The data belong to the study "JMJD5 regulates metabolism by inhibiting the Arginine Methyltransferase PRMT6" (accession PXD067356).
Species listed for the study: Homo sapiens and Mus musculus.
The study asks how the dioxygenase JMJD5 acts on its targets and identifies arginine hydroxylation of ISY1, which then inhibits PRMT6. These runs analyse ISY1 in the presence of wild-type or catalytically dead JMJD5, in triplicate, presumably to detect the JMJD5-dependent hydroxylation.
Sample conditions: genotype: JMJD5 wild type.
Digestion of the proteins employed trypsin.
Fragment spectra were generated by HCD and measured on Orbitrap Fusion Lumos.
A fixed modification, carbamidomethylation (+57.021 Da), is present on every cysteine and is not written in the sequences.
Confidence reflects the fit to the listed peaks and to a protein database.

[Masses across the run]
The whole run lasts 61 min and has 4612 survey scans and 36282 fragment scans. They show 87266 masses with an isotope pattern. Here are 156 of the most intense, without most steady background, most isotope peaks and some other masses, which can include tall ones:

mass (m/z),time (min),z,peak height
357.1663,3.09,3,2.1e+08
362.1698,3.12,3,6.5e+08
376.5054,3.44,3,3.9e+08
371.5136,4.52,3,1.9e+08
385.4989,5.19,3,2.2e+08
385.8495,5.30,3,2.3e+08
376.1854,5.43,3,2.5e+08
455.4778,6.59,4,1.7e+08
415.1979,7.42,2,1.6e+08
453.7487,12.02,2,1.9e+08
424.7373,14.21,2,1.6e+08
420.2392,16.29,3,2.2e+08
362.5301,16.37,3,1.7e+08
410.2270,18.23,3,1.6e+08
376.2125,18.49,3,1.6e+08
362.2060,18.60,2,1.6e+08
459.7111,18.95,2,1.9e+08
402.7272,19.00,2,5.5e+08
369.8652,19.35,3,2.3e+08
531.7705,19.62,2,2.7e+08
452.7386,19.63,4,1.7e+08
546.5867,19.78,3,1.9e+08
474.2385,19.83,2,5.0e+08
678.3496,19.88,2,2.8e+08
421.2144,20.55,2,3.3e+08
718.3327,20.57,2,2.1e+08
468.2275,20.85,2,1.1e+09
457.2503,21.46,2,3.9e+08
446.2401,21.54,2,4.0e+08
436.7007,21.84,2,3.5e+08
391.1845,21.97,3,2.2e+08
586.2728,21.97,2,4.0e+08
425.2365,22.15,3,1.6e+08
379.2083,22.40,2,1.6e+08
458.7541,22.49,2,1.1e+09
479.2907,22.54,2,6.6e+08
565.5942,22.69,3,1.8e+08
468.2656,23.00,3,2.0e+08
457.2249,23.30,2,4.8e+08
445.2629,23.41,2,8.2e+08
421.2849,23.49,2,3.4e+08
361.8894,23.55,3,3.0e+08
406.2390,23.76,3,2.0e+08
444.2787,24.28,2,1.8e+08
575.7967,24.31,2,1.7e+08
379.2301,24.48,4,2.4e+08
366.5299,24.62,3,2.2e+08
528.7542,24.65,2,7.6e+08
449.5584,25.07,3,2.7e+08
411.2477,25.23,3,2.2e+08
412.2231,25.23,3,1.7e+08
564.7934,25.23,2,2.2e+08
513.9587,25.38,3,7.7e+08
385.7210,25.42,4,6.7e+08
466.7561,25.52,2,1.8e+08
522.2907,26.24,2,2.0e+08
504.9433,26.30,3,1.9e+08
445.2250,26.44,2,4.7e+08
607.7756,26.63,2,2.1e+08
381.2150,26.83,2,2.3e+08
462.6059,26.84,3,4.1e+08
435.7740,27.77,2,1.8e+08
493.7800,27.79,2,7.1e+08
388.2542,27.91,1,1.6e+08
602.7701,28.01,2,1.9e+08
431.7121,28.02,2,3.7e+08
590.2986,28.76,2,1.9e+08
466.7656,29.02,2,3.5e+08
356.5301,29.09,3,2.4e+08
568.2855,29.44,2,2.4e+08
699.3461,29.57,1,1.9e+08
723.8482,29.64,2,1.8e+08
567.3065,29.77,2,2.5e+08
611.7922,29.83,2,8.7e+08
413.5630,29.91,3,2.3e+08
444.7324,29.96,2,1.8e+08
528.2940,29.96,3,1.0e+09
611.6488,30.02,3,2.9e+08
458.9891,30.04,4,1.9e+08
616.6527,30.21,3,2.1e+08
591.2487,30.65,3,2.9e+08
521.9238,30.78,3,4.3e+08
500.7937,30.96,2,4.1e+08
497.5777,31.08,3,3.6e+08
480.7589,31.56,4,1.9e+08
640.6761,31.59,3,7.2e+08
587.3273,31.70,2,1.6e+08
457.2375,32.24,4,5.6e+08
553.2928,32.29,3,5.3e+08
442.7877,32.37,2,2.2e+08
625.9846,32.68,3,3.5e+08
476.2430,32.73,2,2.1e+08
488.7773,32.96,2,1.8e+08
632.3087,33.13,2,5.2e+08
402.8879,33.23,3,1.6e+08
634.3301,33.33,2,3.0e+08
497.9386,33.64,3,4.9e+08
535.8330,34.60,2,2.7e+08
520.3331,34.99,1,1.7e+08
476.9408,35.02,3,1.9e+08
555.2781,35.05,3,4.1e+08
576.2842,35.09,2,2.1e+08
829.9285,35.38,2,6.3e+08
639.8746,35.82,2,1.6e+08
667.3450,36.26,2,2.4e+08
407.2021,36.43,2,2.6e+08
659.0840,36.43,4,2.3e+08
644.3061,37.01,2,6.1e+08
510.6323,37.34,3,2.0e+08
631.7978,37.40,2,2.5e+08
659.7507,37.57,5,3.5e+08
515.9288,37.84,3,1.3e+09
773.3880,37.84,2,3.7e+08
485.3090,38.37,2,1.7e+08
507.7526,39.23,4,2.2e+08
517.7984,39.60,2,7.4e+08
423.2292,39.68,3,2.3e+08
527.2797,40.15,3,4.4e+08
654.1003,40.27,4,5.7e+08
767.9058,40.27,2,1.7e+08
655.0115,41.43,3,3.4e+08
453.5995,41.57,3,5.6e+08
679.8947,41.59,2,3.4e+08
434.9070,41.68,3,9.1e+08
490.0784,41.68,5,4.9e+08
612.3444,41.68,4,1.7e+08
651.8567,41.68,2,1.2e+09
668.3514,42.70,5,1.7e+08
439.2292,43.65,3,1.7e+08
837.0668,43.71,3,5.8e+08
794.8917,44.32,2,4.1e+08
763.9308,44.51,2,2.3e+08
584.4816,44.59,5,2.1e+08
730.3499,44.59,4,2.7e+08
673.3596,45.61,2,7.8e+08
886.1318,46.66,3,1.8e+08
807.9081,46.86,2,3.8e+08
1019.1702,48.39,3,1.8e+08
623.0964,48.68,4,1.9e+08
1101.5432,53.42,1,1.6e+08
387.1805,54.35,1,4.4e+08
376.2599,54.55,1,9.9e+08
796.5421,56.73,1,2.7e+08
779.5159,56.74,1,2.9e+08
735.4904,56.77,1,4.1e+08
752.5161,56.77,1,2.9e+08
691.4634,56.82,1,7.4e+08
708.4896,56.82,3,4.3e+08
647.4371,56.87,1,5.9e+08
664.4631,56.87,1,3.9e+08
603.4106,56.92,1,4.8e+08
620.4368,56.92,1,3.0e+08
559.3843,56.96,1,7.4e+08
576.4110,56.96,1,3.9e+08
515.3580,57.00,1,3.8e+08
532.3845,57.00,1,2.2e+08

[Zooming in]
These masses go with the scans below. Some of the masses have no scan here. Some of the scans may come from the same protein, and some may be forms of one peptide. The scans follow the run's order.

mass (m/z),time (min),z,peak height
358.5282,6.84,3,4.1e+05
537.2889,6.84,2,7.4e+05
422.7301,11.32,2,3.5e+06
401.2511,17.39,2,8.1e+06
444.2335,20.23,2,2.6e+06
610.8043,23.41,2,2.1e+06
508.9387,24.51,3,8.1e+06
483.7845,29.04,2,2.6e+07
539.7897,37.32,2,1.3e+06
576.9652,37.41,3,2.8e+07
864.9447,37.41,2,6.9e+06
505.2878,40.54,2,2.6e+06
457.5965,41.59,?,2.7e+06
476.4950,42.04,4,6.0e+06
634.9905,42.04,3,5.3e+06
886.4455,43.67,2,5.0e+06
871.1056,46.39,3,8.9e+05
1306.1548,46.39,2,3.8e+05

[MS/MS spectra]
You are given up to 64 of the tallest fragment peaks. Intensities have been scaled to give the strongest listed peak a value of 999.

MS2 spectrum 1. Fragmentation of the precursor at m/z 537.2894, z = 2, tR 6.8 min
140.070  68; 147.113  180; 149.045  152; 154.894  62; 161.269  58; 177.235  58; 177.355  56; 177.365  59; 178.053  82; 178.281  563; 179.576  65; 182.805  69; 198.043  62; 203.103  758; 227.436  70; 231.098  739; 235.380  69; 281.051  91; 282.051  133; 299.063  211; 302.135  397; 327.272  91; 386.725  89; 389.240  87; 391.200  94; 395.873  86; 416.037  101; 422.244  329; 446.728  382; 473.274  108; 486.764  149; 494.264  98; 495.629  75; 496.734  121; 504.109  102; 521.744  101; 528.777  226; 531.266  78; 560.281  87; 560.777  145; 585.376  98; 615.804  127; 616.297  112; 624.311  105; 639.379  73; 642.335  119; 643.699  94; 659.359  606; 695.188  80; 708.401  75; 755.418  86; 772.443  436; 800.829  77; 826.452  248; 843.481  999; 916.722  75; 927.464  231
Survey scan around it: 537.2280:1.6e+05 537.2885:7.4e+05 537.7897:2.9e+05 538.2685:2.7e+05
Putative IDs:
1. TEALGRNGQK: 98%
Source protein: AT-rich interactive domain-containing protein 5B (ARID5B, Q14865)
Fragment annotation: 147.113: y1, 659.359: y6, 772.443: y7, 386.725: y7 2+, 843.481: y8, 422.244: y8 2+, 486.764: y9 2+, 231.098: b2, 302.135: b3, 927.464: b9, 642.335: y6-NH3, 755.418: y7-NH3, 826.452: y8-NH3, 391.200: b8-H2O 2+, 203.103: a2, 528.777: parent-NH3 2+

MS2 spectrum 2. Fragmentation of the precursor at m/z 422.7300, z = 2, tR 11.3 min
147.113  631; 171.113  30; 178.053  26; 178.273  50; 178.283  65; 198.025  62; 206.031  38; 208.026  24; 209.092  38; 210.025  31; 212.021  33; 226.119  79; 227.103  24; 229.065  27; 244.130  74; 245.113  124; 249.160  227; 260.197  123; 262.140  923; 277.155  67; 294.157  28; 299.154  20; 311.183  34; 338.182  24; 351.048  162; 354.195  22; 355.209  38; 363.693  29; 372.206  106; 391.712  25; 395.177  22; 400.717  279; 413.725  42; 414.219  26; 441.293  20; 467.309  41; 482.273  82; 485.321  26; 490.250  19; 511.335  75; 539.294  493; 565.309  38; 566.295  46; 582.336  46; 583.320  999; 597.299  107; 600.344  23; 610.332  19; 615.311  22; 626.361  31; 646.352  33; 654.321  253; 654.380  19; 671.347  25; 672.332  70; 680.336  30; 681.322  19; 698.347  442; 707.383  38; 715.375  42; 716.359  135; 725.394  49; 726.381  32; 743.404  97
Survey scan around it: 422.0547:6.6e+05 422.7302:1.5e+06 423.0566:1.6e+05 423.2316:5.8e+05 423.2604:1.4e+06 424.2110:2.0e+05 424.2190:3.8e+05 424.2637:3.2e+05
Putative IDs:
1. TPRLDDK: 99%
Source protein: HAUS augmin-like complex subunit 3 (HAUS3, Q68CZ6)
Fragment annotation: 147.113: y1, 262.140: y2, 490.250: y4, 646.352: y5, 743.404: y6, 372.206: y6 2+, 355.209: b3, 583.320: b5, 698.347: b6, 244.130: y2-H2O, 245.113: y2-NH3, 725.394: y6-H2O, 726.381: y6-NH3, 363.693: y6-NH3 2+, 338.182: b3-NH3, 565.309: b5-H2O, 566.295: b5-NH3, 680.336: b6-H2O, 681.322: b6-NH3, 171.113: a2, 413.725: parent-H2O 2+, 414.219: parent-NH3 2+, 482.273: internal-PRLD, 597.299: internal-PRLDD

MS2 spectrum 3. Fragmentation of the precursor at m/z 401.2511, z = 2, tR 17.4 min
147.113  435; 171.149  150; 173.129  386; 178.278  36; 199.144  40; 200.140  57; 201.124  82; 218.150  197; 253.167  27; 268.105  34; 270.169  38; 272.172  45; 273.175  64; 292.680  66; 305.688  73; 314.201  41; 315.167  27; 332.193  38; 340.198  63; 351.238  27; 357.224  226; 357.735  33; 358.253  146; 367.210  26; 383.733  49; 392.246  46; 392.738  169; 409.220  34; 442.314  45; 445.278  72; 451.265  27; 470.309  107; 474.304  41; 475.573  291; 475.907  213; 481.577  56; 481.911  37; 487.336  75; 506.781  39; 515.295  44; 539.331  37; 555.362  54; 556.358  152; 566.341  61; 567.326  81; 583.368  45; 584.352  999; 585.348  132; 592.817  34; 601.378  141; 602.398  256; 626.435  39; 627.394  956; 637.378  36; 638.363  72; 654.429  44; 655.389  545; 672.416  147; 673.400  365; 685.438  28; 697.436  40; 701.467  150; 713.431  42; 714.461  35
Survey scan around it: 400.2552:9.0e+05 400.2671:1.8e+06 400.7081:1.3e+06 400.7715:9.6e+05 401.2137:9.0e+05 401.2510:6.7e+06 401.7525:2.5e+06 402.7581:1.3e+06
Putative IDs:
1. SLRLNAK: 99%
Source protein: HAUS augmin-like complex subunit 3 (HAUS3, Q68CZ6)
Fragment annotation: 147.113: y1, 218.150: y2, 332.193: y3, 445.278: y4, 601.378: y5, 714.461: y6, 357.735: y6 2+, 201.124: b2, 357.224: b3, 470.309: b4, 584.352: b5, 292.680: b5 2+, 655.389: b6, 200.140: y2-H2O, 315.167: y3-NH3, 697.436: y6-NH3, 340.198: b3-NH3, 566.341: b5-H2O, 567.326: b5-NH3, 637.378: b6-H2O, 638.363: b6-NH3, 173.129: a2, 442.314: a4, 556.358: a5, 627.394: a6, 392.246: parent-H2O 2+, 392.738: parent-NH3 2+
Likely interfering peptide: VVSRLVK (2+, m/z 400.77): 199.144: b2, 555.362: b5, 602.398: y5, 654.429: b6, 701.467: y6

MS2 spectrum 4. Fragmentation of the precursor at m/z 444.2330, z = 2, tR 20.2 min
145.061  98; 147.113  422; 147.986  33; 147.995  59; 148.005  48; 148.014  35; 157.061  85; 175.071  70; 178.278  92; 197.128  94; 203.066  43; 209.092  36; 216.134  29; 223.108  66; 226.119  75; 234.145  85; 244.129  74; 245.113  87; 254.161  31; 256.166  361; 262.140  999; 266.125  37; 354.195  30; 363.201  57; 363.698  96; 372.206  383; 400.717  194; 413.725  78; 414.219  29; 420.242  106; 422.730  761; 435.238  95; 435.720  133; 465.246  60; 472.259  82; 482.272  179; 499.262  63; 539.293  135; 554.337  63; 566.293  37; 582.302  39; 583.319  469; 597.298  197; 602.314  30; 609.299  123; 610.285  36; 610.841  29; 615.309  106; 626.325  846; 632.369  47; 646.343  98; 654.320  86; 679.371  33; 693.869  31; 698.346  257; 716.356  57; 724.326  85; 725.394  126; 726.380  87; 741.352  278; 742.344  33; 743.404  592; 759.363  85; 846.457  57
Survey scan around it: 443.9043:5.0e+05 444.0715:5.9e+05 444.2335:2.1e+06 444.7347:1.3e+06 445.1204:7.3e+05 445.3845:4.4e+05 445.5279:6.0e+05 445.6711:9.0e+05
Compared with scan 2, this peptide measures about 43.01 Da heavier. Shared peaks include that scan's y1, y2, y6 and y6 2+. Shifted by that mass: that scan's b5 to 626.325, b6 to 741.352.
Putative IDs:
1. (+43.01)-TPRLDDK: 85%
Source protein: HAUS augmin-like complex subunit 3 (HAUS3, Q68CZ6)
Fragment annotation: 147.113: y1, 262.140: y2, 743.404: y6, 372.206: y6 2+, 145.061: b1, 626.325: b5, 741.352: b6, 244.129: y2-H2O, 245.113: y2-NH3, 725.394: y6-H2O, 726.380: y6-NH3, 363.201: y6-H2O 2+, 609.299: b5-NH3, 724.326: b6-NH3, 435.720: parent-NH3 2+, 254.161: internal-PR, 482.272: internal-PRLD, 597.298: internal-PRLDD

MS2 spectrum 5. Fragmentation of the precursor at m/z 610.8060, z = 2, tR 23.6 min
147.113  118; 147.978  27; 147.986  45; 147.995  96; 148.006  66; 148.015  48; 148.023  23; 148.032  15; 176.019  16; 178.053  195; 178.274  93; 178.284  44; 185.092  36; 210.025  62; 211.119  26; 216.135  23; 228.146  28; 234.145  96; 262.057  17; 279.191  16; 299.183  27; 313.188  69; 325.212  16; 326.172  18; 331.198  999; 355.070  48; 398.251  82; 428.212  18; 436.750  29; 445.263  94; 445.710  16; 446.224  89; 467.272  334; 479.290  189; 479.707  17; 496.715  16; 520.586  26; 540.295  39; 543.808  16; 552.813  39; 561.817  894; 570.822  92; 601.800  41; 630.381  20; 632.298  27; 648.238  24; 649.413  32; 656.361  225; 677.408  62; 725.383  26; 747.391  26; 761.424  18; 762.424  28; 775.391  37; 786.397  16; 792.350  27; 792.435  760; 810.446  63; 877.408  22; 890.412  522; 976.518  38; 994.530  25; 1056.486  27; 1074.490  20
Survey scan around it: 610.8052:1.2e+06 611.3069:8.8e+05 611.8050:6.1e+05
Putative IDs:
1. ARAVS(+79.97)PLDPSK: 99%
Source protein: AT-rich interactive domain-containing protein 5B (ARID5B, Q14865)
Fragment annotation: 147.113: y1, 234.145: y2, 331.198: y3, 446.224: y4, 656.361: y6, 228.146: b2, 299.183: b3, 398.251: b4, 775.391: b7, 890.412: b8, 445.710: b8 2+, 1074.490: b10, 216.135: y2-H2O, 313.188: y3-H2O, 428.212: y4-H2O, 725.383: y7-H3PO4, 211.119: b2-NH3, 467.272: b5-H3PO4, 677.408: b7-H3PO4, 792.435: b8-H3PO4, 976.518: b10-H3PO4, 1056.486: b10-H2O, 747.391: a7, 561.817: parent-H3PO4 2+, 601.800: parent-H2O 2+, 185.092: internal-PS, 326.172: internal-PLD

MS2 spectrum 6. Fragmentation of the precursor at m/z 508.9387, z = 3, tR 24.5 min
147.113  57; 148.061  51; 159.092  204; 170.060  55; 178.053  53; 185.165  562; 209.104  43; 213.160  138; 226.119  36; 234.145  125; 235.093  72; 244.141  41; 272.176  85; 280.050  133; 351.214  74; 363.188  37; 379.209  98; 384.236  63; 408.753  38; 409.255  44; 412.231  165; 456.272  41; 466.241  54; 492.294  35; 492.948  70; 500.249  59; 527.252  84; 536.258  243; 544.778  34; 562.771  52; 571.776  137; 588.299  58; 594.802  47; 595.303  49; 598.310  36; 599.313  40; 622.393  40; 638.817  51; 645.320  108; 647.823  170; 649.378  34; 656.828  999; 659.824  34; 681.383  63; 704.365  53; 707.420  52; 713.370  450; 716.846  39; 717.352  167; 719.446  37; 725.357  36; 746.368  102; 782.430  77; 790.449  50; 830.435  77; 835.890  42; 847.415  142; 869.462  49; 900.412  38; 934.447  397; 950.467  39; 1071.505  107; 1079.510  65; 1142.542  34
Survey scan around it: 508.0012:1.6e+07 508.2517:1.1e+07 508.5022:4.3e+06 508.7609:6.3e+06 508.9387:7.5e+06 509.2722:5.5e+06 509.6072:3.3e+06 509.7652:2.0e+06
Putative IDs:
1. VLGLAHSTTGPQESK: 99%
Source protein: AT-rich interactive domain-containing protein 5B (ARID5B, Q14865)
Fragment annotation: 147.113: y1, 234.145: y2, 363.188: y3, 588.299: y5, 645.320: y6, 746.368: y7, 847.415: y8, 934.447: y9, 1071.505: y10, 536.258: y10 2+, 1142.542: y11, 571.776: y11 2+, 656.828: y13 2+, 713.370: y14 2+, 213.160: b2, 527.252: y10-H2O 2+, 562.771: y11-H2O 2+, 647.823: y13-H2O 2+, 704.365: y14-H2O 2+, 185.165: a2, 209.104: internal-AH, 226.119: internal-PQ, 379.209: internal-GLAH
Likely interfering peptide: WIRPQTSE (2+, m/z 508.76): 148.061: y1, 235.093: y2, 456.272: b3, 681.383: b5, 717.352: y6, 782.430: b6, 830.435: y7, 869.462: b7

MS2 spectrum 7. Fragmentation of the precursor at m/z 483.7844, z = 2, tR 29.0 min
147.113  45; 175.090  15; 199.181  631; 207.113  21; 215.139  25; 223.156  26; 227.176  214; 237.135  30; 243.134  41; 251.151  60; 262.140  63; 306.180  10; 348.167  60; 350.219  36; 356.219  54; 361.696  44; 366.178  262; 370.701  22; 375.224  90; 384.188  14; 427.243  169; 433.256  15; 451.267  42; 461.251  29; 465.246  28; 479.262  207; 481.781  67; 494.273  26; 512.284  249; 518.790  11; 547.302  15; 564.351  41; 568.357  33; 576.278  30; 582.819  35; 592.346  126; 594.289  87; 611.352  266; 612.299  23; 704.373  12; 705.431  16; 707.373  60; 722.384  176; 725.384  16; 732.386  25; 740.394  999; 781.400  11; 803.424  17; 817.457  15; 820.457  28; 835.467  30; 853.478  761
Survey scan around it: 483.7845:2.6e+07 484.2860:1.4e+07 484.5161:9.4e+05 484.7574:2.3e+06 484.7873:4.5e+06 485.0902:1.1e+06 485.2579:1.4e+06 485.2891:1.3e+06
Putative IDs:
1. ILEVHIDK: 99%
Source protein: DnaJ homolog subfamily A member 1 (DNAJA1, P31689)
Fragment annotation: 147.113: y1, 262.140: y2, 375.224: y3, 512.284: y4, 611.352: y5, 306.180: y5 2+, 740.394: y6, 370.701: y6 2+, 853.478: y7, 427.243: y7 2+, 227.176: b2, 356.219: b3, 592.346: b5, 705.431: b6, 820.457: b7, 494.273: y4-H2O, 722.384: y6-H2O, 361.696: y6-H2O 2+, 835.467: y7-H2O, 199.181: a2, 564.351: a5, 215.139: internal-LE-CO, 223.156: internal-HI-CO, 237.135: internal-VH, 243.134: internal-LE, 251.151: internal-HI, 348.167: internal-EVH-H2O, 350.219: internal-VHI, 366.178: internal-EVH, 465.246: internal-VHID, 479.262: internal-LEVH

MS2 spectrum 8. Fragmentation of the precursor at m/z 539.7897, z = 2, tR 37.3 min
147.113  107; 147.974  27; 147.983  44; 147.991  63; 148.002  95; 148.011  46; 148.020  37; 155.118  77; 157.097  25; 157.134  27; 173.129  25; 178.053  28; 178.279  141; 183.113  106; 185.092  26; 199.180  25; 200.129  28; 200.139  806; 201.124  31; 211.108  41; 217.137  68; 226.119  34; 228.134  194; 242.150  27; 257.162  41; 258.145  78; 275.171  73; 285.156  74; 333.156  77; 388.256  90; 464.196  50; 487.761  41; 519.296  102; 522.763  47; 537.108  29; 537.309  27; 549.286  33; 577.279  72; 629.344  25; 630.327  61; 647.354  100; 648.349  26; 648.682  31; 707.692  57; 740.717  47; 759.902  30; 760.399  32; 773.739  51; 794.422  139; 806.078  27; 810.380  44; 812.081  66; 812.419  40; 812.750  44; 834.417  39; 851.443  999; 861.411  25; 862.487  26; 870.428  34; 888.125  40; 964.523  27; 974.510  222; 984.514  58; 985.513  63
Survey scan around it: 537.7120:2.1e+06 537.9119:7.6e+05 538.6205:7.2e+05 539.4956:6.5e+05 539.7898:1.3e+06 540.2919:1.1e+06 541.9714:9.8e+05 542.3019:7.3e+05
Putative IDs:
1. NLGFQMLQK: 99%
Source protein: SURP and G-patch domain-containing protein 2 (SUGP2, Q8IX01)
Fragment annotation: 147.113: y1, 275.171: y2, 388.256: y3, 519.296: y4, 647.354: y5, 794.422: y6, 851.443: y7, 964.523: y8, 228.134: b2, 285.156: b3, 258.145: y2-NH3, 630.327: y5-NH3, 834.417: y7-NH3, 211.108: b2-NH3, 200.139: a2, 257.162: a3, 242.150: internal-LQ, 333.156: internal-GFQ, 464.196: internal-GFQM

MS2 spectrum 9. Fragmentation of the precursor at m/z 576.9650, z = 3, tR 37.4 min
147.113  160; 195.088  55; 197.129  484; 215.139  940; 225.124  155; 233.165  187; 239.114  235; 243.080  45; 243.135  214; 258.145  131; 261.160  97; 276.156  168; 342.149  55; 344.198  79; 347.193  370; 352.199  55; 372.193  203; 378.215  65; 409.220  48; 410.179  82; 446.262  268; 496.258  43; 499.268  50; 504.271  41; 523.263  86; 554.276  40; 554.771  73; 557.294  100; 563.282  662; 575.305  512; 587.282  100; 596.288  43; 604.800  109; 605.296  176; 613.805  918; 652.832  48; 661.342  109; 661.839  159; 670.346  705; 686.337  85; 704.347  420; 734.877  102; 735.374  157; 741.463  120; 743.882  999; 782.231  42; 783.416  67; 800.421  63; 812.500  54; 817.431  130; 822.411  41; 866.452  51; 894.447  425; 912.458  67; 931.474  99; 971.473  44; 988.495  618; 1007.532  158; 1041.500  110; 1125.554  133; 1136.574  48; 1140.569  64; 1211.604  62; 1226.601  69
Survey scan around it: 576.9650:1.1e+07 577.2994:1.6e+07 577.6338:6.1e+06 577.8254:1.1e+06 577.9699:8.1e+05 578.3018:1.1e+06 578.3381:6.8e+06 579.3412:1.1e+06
Putative IDs:
1. ELFLTHGNLEEVAEK: 99%
Source protein: HAUS augmin-like complex subunit 3 (HAUS3, Q68CZ6)
Fragment annotation: 147.113: y1, 276.156: y2, 347.193: y3, 446.262: y4, 575.305: y5, 704.347: y6, 817.431: y7, 409.220: y7 2+, 931.474: y8, 988.495: y9, 1125.554: y10, 563.282: y10 2+, 1226.601: y11, 613.805: y11 2+, 670.346: y12 2+, 743.882: y13 2+, 496.258: y13 3+, 800.421: y14 2+, 243.135: b2, 912.458: b8, 258.145: y2-H2O, 557.294: y5-H2O, 686.337: y6-H2O, 971.473: y9-NH3, 554.276: y10-H2O 2+, 554.771: y10-NH3 2+, 604.800: y11-H2O 2+, 605.296: y11-NH3 2+, 661.342: y12-H2O 2+, 661.839: y12-NH3 2+, 734.877: y13-H2O 2+, 735.374: y13-NH3 2+, 225.124: b2-H2O, 372.193: b3-H2O, 894.447: b8-H2O, 1007.532: b9-H2O, 504.271: b9-H2O 2+, 1136.574: b10-H2O, 215.139: a2, 195.088: internal-HG, 233.165: internal-LF-CO, 239.114: internal-TH, 261.160: internal-LF, 352.199: internal-LTH, 410.179: internal-THGN, 499.268: internal-FLTH

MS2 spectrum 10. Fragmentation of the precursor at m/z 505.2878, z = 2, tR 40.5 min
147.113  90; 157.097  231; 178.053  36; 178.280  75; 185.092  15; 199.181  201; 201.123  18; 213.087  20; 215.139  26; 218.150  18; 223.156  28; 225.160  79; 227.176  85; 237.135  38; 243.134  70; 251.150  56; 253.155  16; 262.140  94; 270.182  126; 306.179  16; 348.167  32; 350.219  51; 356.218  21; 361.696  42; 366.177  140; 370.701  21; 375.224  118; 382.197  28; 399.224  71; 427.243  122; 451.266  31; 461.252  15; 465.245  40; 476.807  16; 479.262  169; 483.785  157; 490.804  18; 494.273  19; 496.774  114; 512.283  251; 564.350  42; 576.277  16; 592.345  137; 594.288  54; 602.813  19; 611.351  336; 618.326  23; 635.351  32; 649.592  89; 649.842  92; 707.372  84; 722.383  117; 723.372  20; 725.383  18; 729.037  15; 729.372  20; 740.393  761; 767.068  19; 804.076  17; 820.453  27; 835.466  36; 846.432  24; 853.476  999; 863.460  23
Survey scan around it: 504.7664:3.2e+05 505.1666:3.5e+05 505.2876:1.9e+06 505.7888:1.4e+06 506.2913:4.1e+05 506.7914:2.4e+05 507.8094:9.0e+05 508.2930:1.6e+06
Relative to scan 7, this peptide measures about 43.01 Da heavier. Shared peaks include scan 7's y3, y4, y5, y5 2+, y6, y6 2+, y7 and y7 2+. Shifted by that mass: scan 7's b2 to 270.182, b3 to 399.224, b5 to 635.351, b7 to 863.460.
Putative IDs:
1. (+43.01)-ILEVHIDK: 75%
Source protein: DnaJ homolog subfamily A member 1 (DNAJA1, P31689), if the peptide is right
Fragment annotation: 147.113: y1, 262.140: y2, 375.224: y3, 512.283: y4, 611.351: y5, 306.179: y5 2+, 740.393: y6, 370.701: y6 2+, 853.476: y7, 427.243: y7 2+, 157.097: b1, 270.182: b2, 399.224: b3, 635.351: b5, 863.460: b7, 494.273: y4-H2O, 722.383: y6-H2O, 723.372: y6-NH3, 361.696: y6-H2O 2+, 835.466: y7-H2O, 496.774: parent-NH3 2+, 215.139: internal-LE-CO, 223.156: internal-HI-CO, 237.135: internal-VH, 243.134: internal-LE, 251.150: internal-HI, 348.167: internal-EVH-H2O, 350.219: internal-VHI, 366.177: internal-EVH, 465.245: internal-VHID, 479.262: internal-LEVH

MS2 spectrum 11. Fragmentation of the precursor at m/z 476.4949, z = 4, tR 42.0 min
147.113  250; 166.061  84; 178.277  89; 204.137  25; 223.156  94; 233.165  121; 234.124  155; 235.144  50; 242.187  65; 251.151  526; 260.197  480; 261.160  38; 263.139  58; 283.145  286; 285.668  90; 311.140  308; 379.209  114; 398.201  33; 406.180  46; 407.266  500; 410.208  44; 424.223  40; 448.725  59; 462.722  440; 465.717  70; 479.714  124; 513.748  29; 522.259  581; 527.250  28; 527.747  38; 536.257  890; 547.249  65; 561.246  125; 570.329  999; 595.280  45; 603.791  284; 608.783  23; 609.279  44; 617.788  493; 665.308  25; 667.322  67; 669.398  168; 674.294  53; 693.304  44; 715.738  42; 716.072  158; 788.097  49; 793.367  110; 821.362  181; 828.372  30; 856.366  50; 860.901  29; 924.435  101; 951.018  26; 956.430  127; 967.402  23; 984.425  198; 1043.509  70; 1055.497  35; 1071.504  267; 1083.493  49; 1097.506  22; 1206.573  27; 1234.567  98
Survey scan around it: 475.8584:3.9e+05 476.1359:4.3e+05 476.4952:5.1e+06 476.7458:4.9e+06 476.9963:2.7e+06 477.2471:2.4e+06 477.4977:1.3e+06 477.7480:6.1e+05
Putative IDs:
1. LHQMEREFYVYFLK: 99%
Source protein: HAUS augmin-like complex subunit 3 (HAUS3, Q68CZ6)
Fragment annotation: 147.113: y1, 260.197: y2, 407.266: y3, 204.137: y3 2+, 570.329: y4, 285.668: y4 2+, 669.398: y5, 251.151: b2, 379.209: b3, 398.201: b6 2+, 924.435: b7, 462.722: b7 2+, 1071.504: b8, 536.257: b8 2+, 1234.567: b9, 617.788: b9 2+, 667.322: b10 2+, 242.187: y2-H2O, 527.250: b8-H2O 2+, 527.747: b8-NH3 2+, 608.783: b9-H2O 2+, 609.279: b9-NH3 2+, 223.156: a2, 1043.509: a8, 1206.573: a9, 233.165: internal-FL-CO, 235.144: internal-YV-CO, 261.160: internal-FL, 263.139: internal-YV, 283.145: internal-FY-CO, 311.140: internal-FY, 410.208: internal-FYV, 424.223: internal-YFL

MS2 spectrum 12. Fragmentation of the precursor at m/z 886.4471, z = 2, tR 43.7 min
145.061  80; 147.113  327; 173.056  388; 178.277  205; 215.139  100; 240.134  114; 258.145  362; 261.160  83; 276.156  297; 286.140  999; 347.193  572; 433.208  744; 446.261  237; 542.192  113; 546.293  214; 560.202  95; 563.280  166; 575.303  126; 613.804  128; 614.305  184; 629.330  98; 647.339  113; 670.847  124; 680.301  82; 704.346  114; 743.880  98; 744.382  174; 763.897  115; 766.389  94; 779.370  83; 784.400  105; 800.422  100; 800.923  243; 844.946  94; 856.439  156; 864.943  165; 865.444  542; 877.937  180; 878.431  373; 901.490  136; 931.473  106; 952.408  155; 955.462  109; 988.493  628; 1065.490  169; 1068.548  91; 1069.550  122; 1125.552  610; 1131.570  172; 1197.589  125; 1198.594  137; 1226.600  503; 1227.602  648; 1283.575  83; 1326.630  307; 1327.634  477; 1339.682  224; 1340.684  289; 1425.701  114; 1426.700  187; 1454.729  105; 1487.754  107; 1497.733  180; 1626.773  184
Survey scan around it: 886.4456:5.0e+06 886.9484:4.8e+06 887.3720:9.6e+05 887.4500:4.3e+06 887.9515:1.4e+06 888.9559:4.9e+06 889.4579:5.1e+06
Relative to scan 9, the neutral mass is about 43.01 Da heavier. Recurring here: scan 9's y8, y9, y10, y10 2+, y11, y11 2+, y13 2+ and y14 2+. Shifted by that mass: that scan's b2 to 286.140, b8 to 955.462.
Putative IDs:
1. (+43.01)-ELFLTHGNLEEVAEK: 90%
Source protein: HAUS augmin-like complex subunit 3 (HAUS3, Q68CZ6)
Fragment annotation: 147.113: y1, 276.156: y2, 347.193: y3, 446.261: y4, 575.303: y5, 704.346: y6, 931.473: y8, 988.493: y9, 1125.552: y10, 563.280: y10 2+, 1226.600: y11, 613.804: y11 2+, 1339.682: y12, 743.880: y13 2+, 800.422: y14 2+, 173.056: b1, 286.140: b2, 433.208: b3, 546.293: b4, 647.339: b5, 784.400: b6, 955.462: b8, 1068.548: b9, 1197.589: b10, 1326.630: b11, 1425.701: b12, 629.330: b5-H2O, 766.389: b6-H2O, 145.061: a1, 258.145: a2, 877.937: parent-NH3 2+, 215.139: internal-LT, 261.160: internal-LF, 614.305: y11 2+ iso1, 744.382: y13 2+ iso1, 878.431: parent-NH3 2+ iso1, 1069.550: b9 iso1, 1198.594: b10 iso1, 1227.602: y11 iso1, 1327.634: b11 iso1, 1340.684: y12 iso1, 1426.700: b12 iso1

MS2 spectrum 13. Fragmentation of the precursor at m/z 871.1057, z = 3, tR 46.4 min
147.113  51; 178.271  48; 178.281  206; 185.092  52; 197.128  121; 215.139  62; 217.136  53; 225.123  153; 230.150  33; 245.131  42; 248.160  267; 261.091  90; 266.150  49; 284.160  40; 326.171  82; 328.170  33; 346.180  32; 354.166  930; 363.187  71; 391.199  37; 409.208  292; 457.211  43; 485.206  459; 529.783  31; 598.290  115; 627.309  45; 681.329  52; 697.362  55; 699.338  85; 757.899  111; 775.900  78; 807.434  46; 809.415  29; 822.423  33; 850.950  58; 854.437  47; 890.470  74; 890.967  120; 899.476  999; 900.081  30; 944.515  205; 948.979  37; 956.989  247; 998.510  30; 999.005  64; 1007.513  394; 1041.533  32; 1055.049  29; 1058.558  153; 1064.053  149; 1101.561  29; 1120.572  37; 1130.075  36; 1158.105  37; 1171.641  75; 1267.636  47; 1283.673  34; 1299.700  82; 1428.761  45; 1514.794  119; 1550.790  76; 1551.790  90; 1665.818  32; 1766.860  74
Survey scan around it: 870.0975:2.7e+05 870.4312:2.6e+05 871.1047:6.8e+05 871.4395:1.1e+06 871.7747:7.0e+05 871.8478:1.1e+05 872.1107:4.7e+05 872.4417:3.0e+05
Putative IDs:
1. (-17.03)-QLEMLTDPSVSQQINPRNTIDTK: 99%
Source protein: HAUS augmin-like complex subunit 3 (HAUS3, Q68CZ6)
Fragment annotation: 147.113: y1, 248.160: y2, 363.187: y3, 944.515: y8, 1058.558: y9, 529.783: y9 2+, 1171.641: y10, 1299.700: y11, 1514.794: y13, 757.899: y13 2+, 807.434: y14 2+, 850.950: y15 2+, 899.476: y16 2+, 956.989: y17 2+, 1007.513: y18 2+, 1064.053: y19 2+, 225.123: b2, 354.166: b3, 485.206: b4, 598.290: b5, 699.338: b6, 230.150: y2-H2O, 1041.533: y9-NH3, 890.470: y16-H2O 2+, 890.967: y16-NH3 2+, 998.510: y18-H2O 2+, 999.005: y18-NH3 2+, 1055.049: y19-H2O 2+, 1120.572: y20-H2O 2+, 681.329: b6-H2O, 197.128: a2, 326.171: a3, 457.211: a4, 185.092: internal-PS, 215.139: internal-LT, 217.136: internal-ML-CO, 245.131: internal-ML, 261.091: internal-EM, 266.150: internal-PSV-H2O, 284.160: internal-PSV, 328.170: internal-MLT-H2O, 346.180: internal-MLT, 627.309: internal-PSVSQQ, 697.362: internal-PRNTID

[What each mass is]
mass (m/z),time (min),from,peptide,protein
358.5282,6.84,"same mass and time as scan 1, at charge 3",TEALGRNGQK,ARID5B
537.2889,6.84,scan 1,TEALGRNGQK,ARID5B
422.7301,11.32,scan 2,TPRLDDK,HAUS3
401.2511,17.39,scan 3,SLRLNAK,HAUS3
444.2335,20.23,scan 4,(+43.01)-TPRLDDK,HAUS3
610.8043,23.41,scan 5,ARAVS(+79.97)PLDPSK,ARID5B
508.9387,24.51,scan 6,VLGLAHSTTGPQESK,ARID5B
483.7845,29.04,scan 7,ILEVHIDK,DNAJA1
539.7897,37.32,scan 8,NLGFQMLQK,SUGP2
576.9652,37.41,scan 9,ELFLTHGNLEEVAEK,HAUS3
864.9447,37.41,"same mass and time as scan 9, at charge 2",ELFLTHGNLEEVAEK,HAUS3
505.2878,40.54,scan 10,(+43.01)-ILEVHIDK (uncertain),"DNAJA1, if the peptide is right"
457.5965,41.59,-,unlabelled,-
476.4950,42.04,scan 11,LHQMEREFYVYFLK,HAUS3
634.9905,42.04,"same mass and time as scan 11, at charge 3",LHQMEREFYVYFLK,HAUS3
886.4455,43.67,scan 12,(+43.01)-ELFLTHGNLEEVAEK,HAUS3
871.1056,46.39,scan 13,(-17.03)-QLEMLTDPSVSQQINPRNTIDTK,HAUS3
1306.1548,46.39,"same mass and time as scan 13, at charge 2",(-17.03)-QLEMLTDPSVSQQINPRNTIDTK,HAUS3

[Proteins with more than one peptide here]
- Scans 1, 5 and 6: 3 peptides of AT-rich interactive domain-containing protein 5B (ARID5B, Q14865). These scans cover residues 131-140, 921-935 and 1028-1038 of its 1188 residues.
- Scans 2, 3, 4, 9, 11, 12 and 13: 5 peptides of HAUS augmin-like complex subunit 3 (HAUS3, Q68CZ6). These scans cover residues 91-97, 134-140, 422-444, 463-477 and 565-578 of its 603 residues.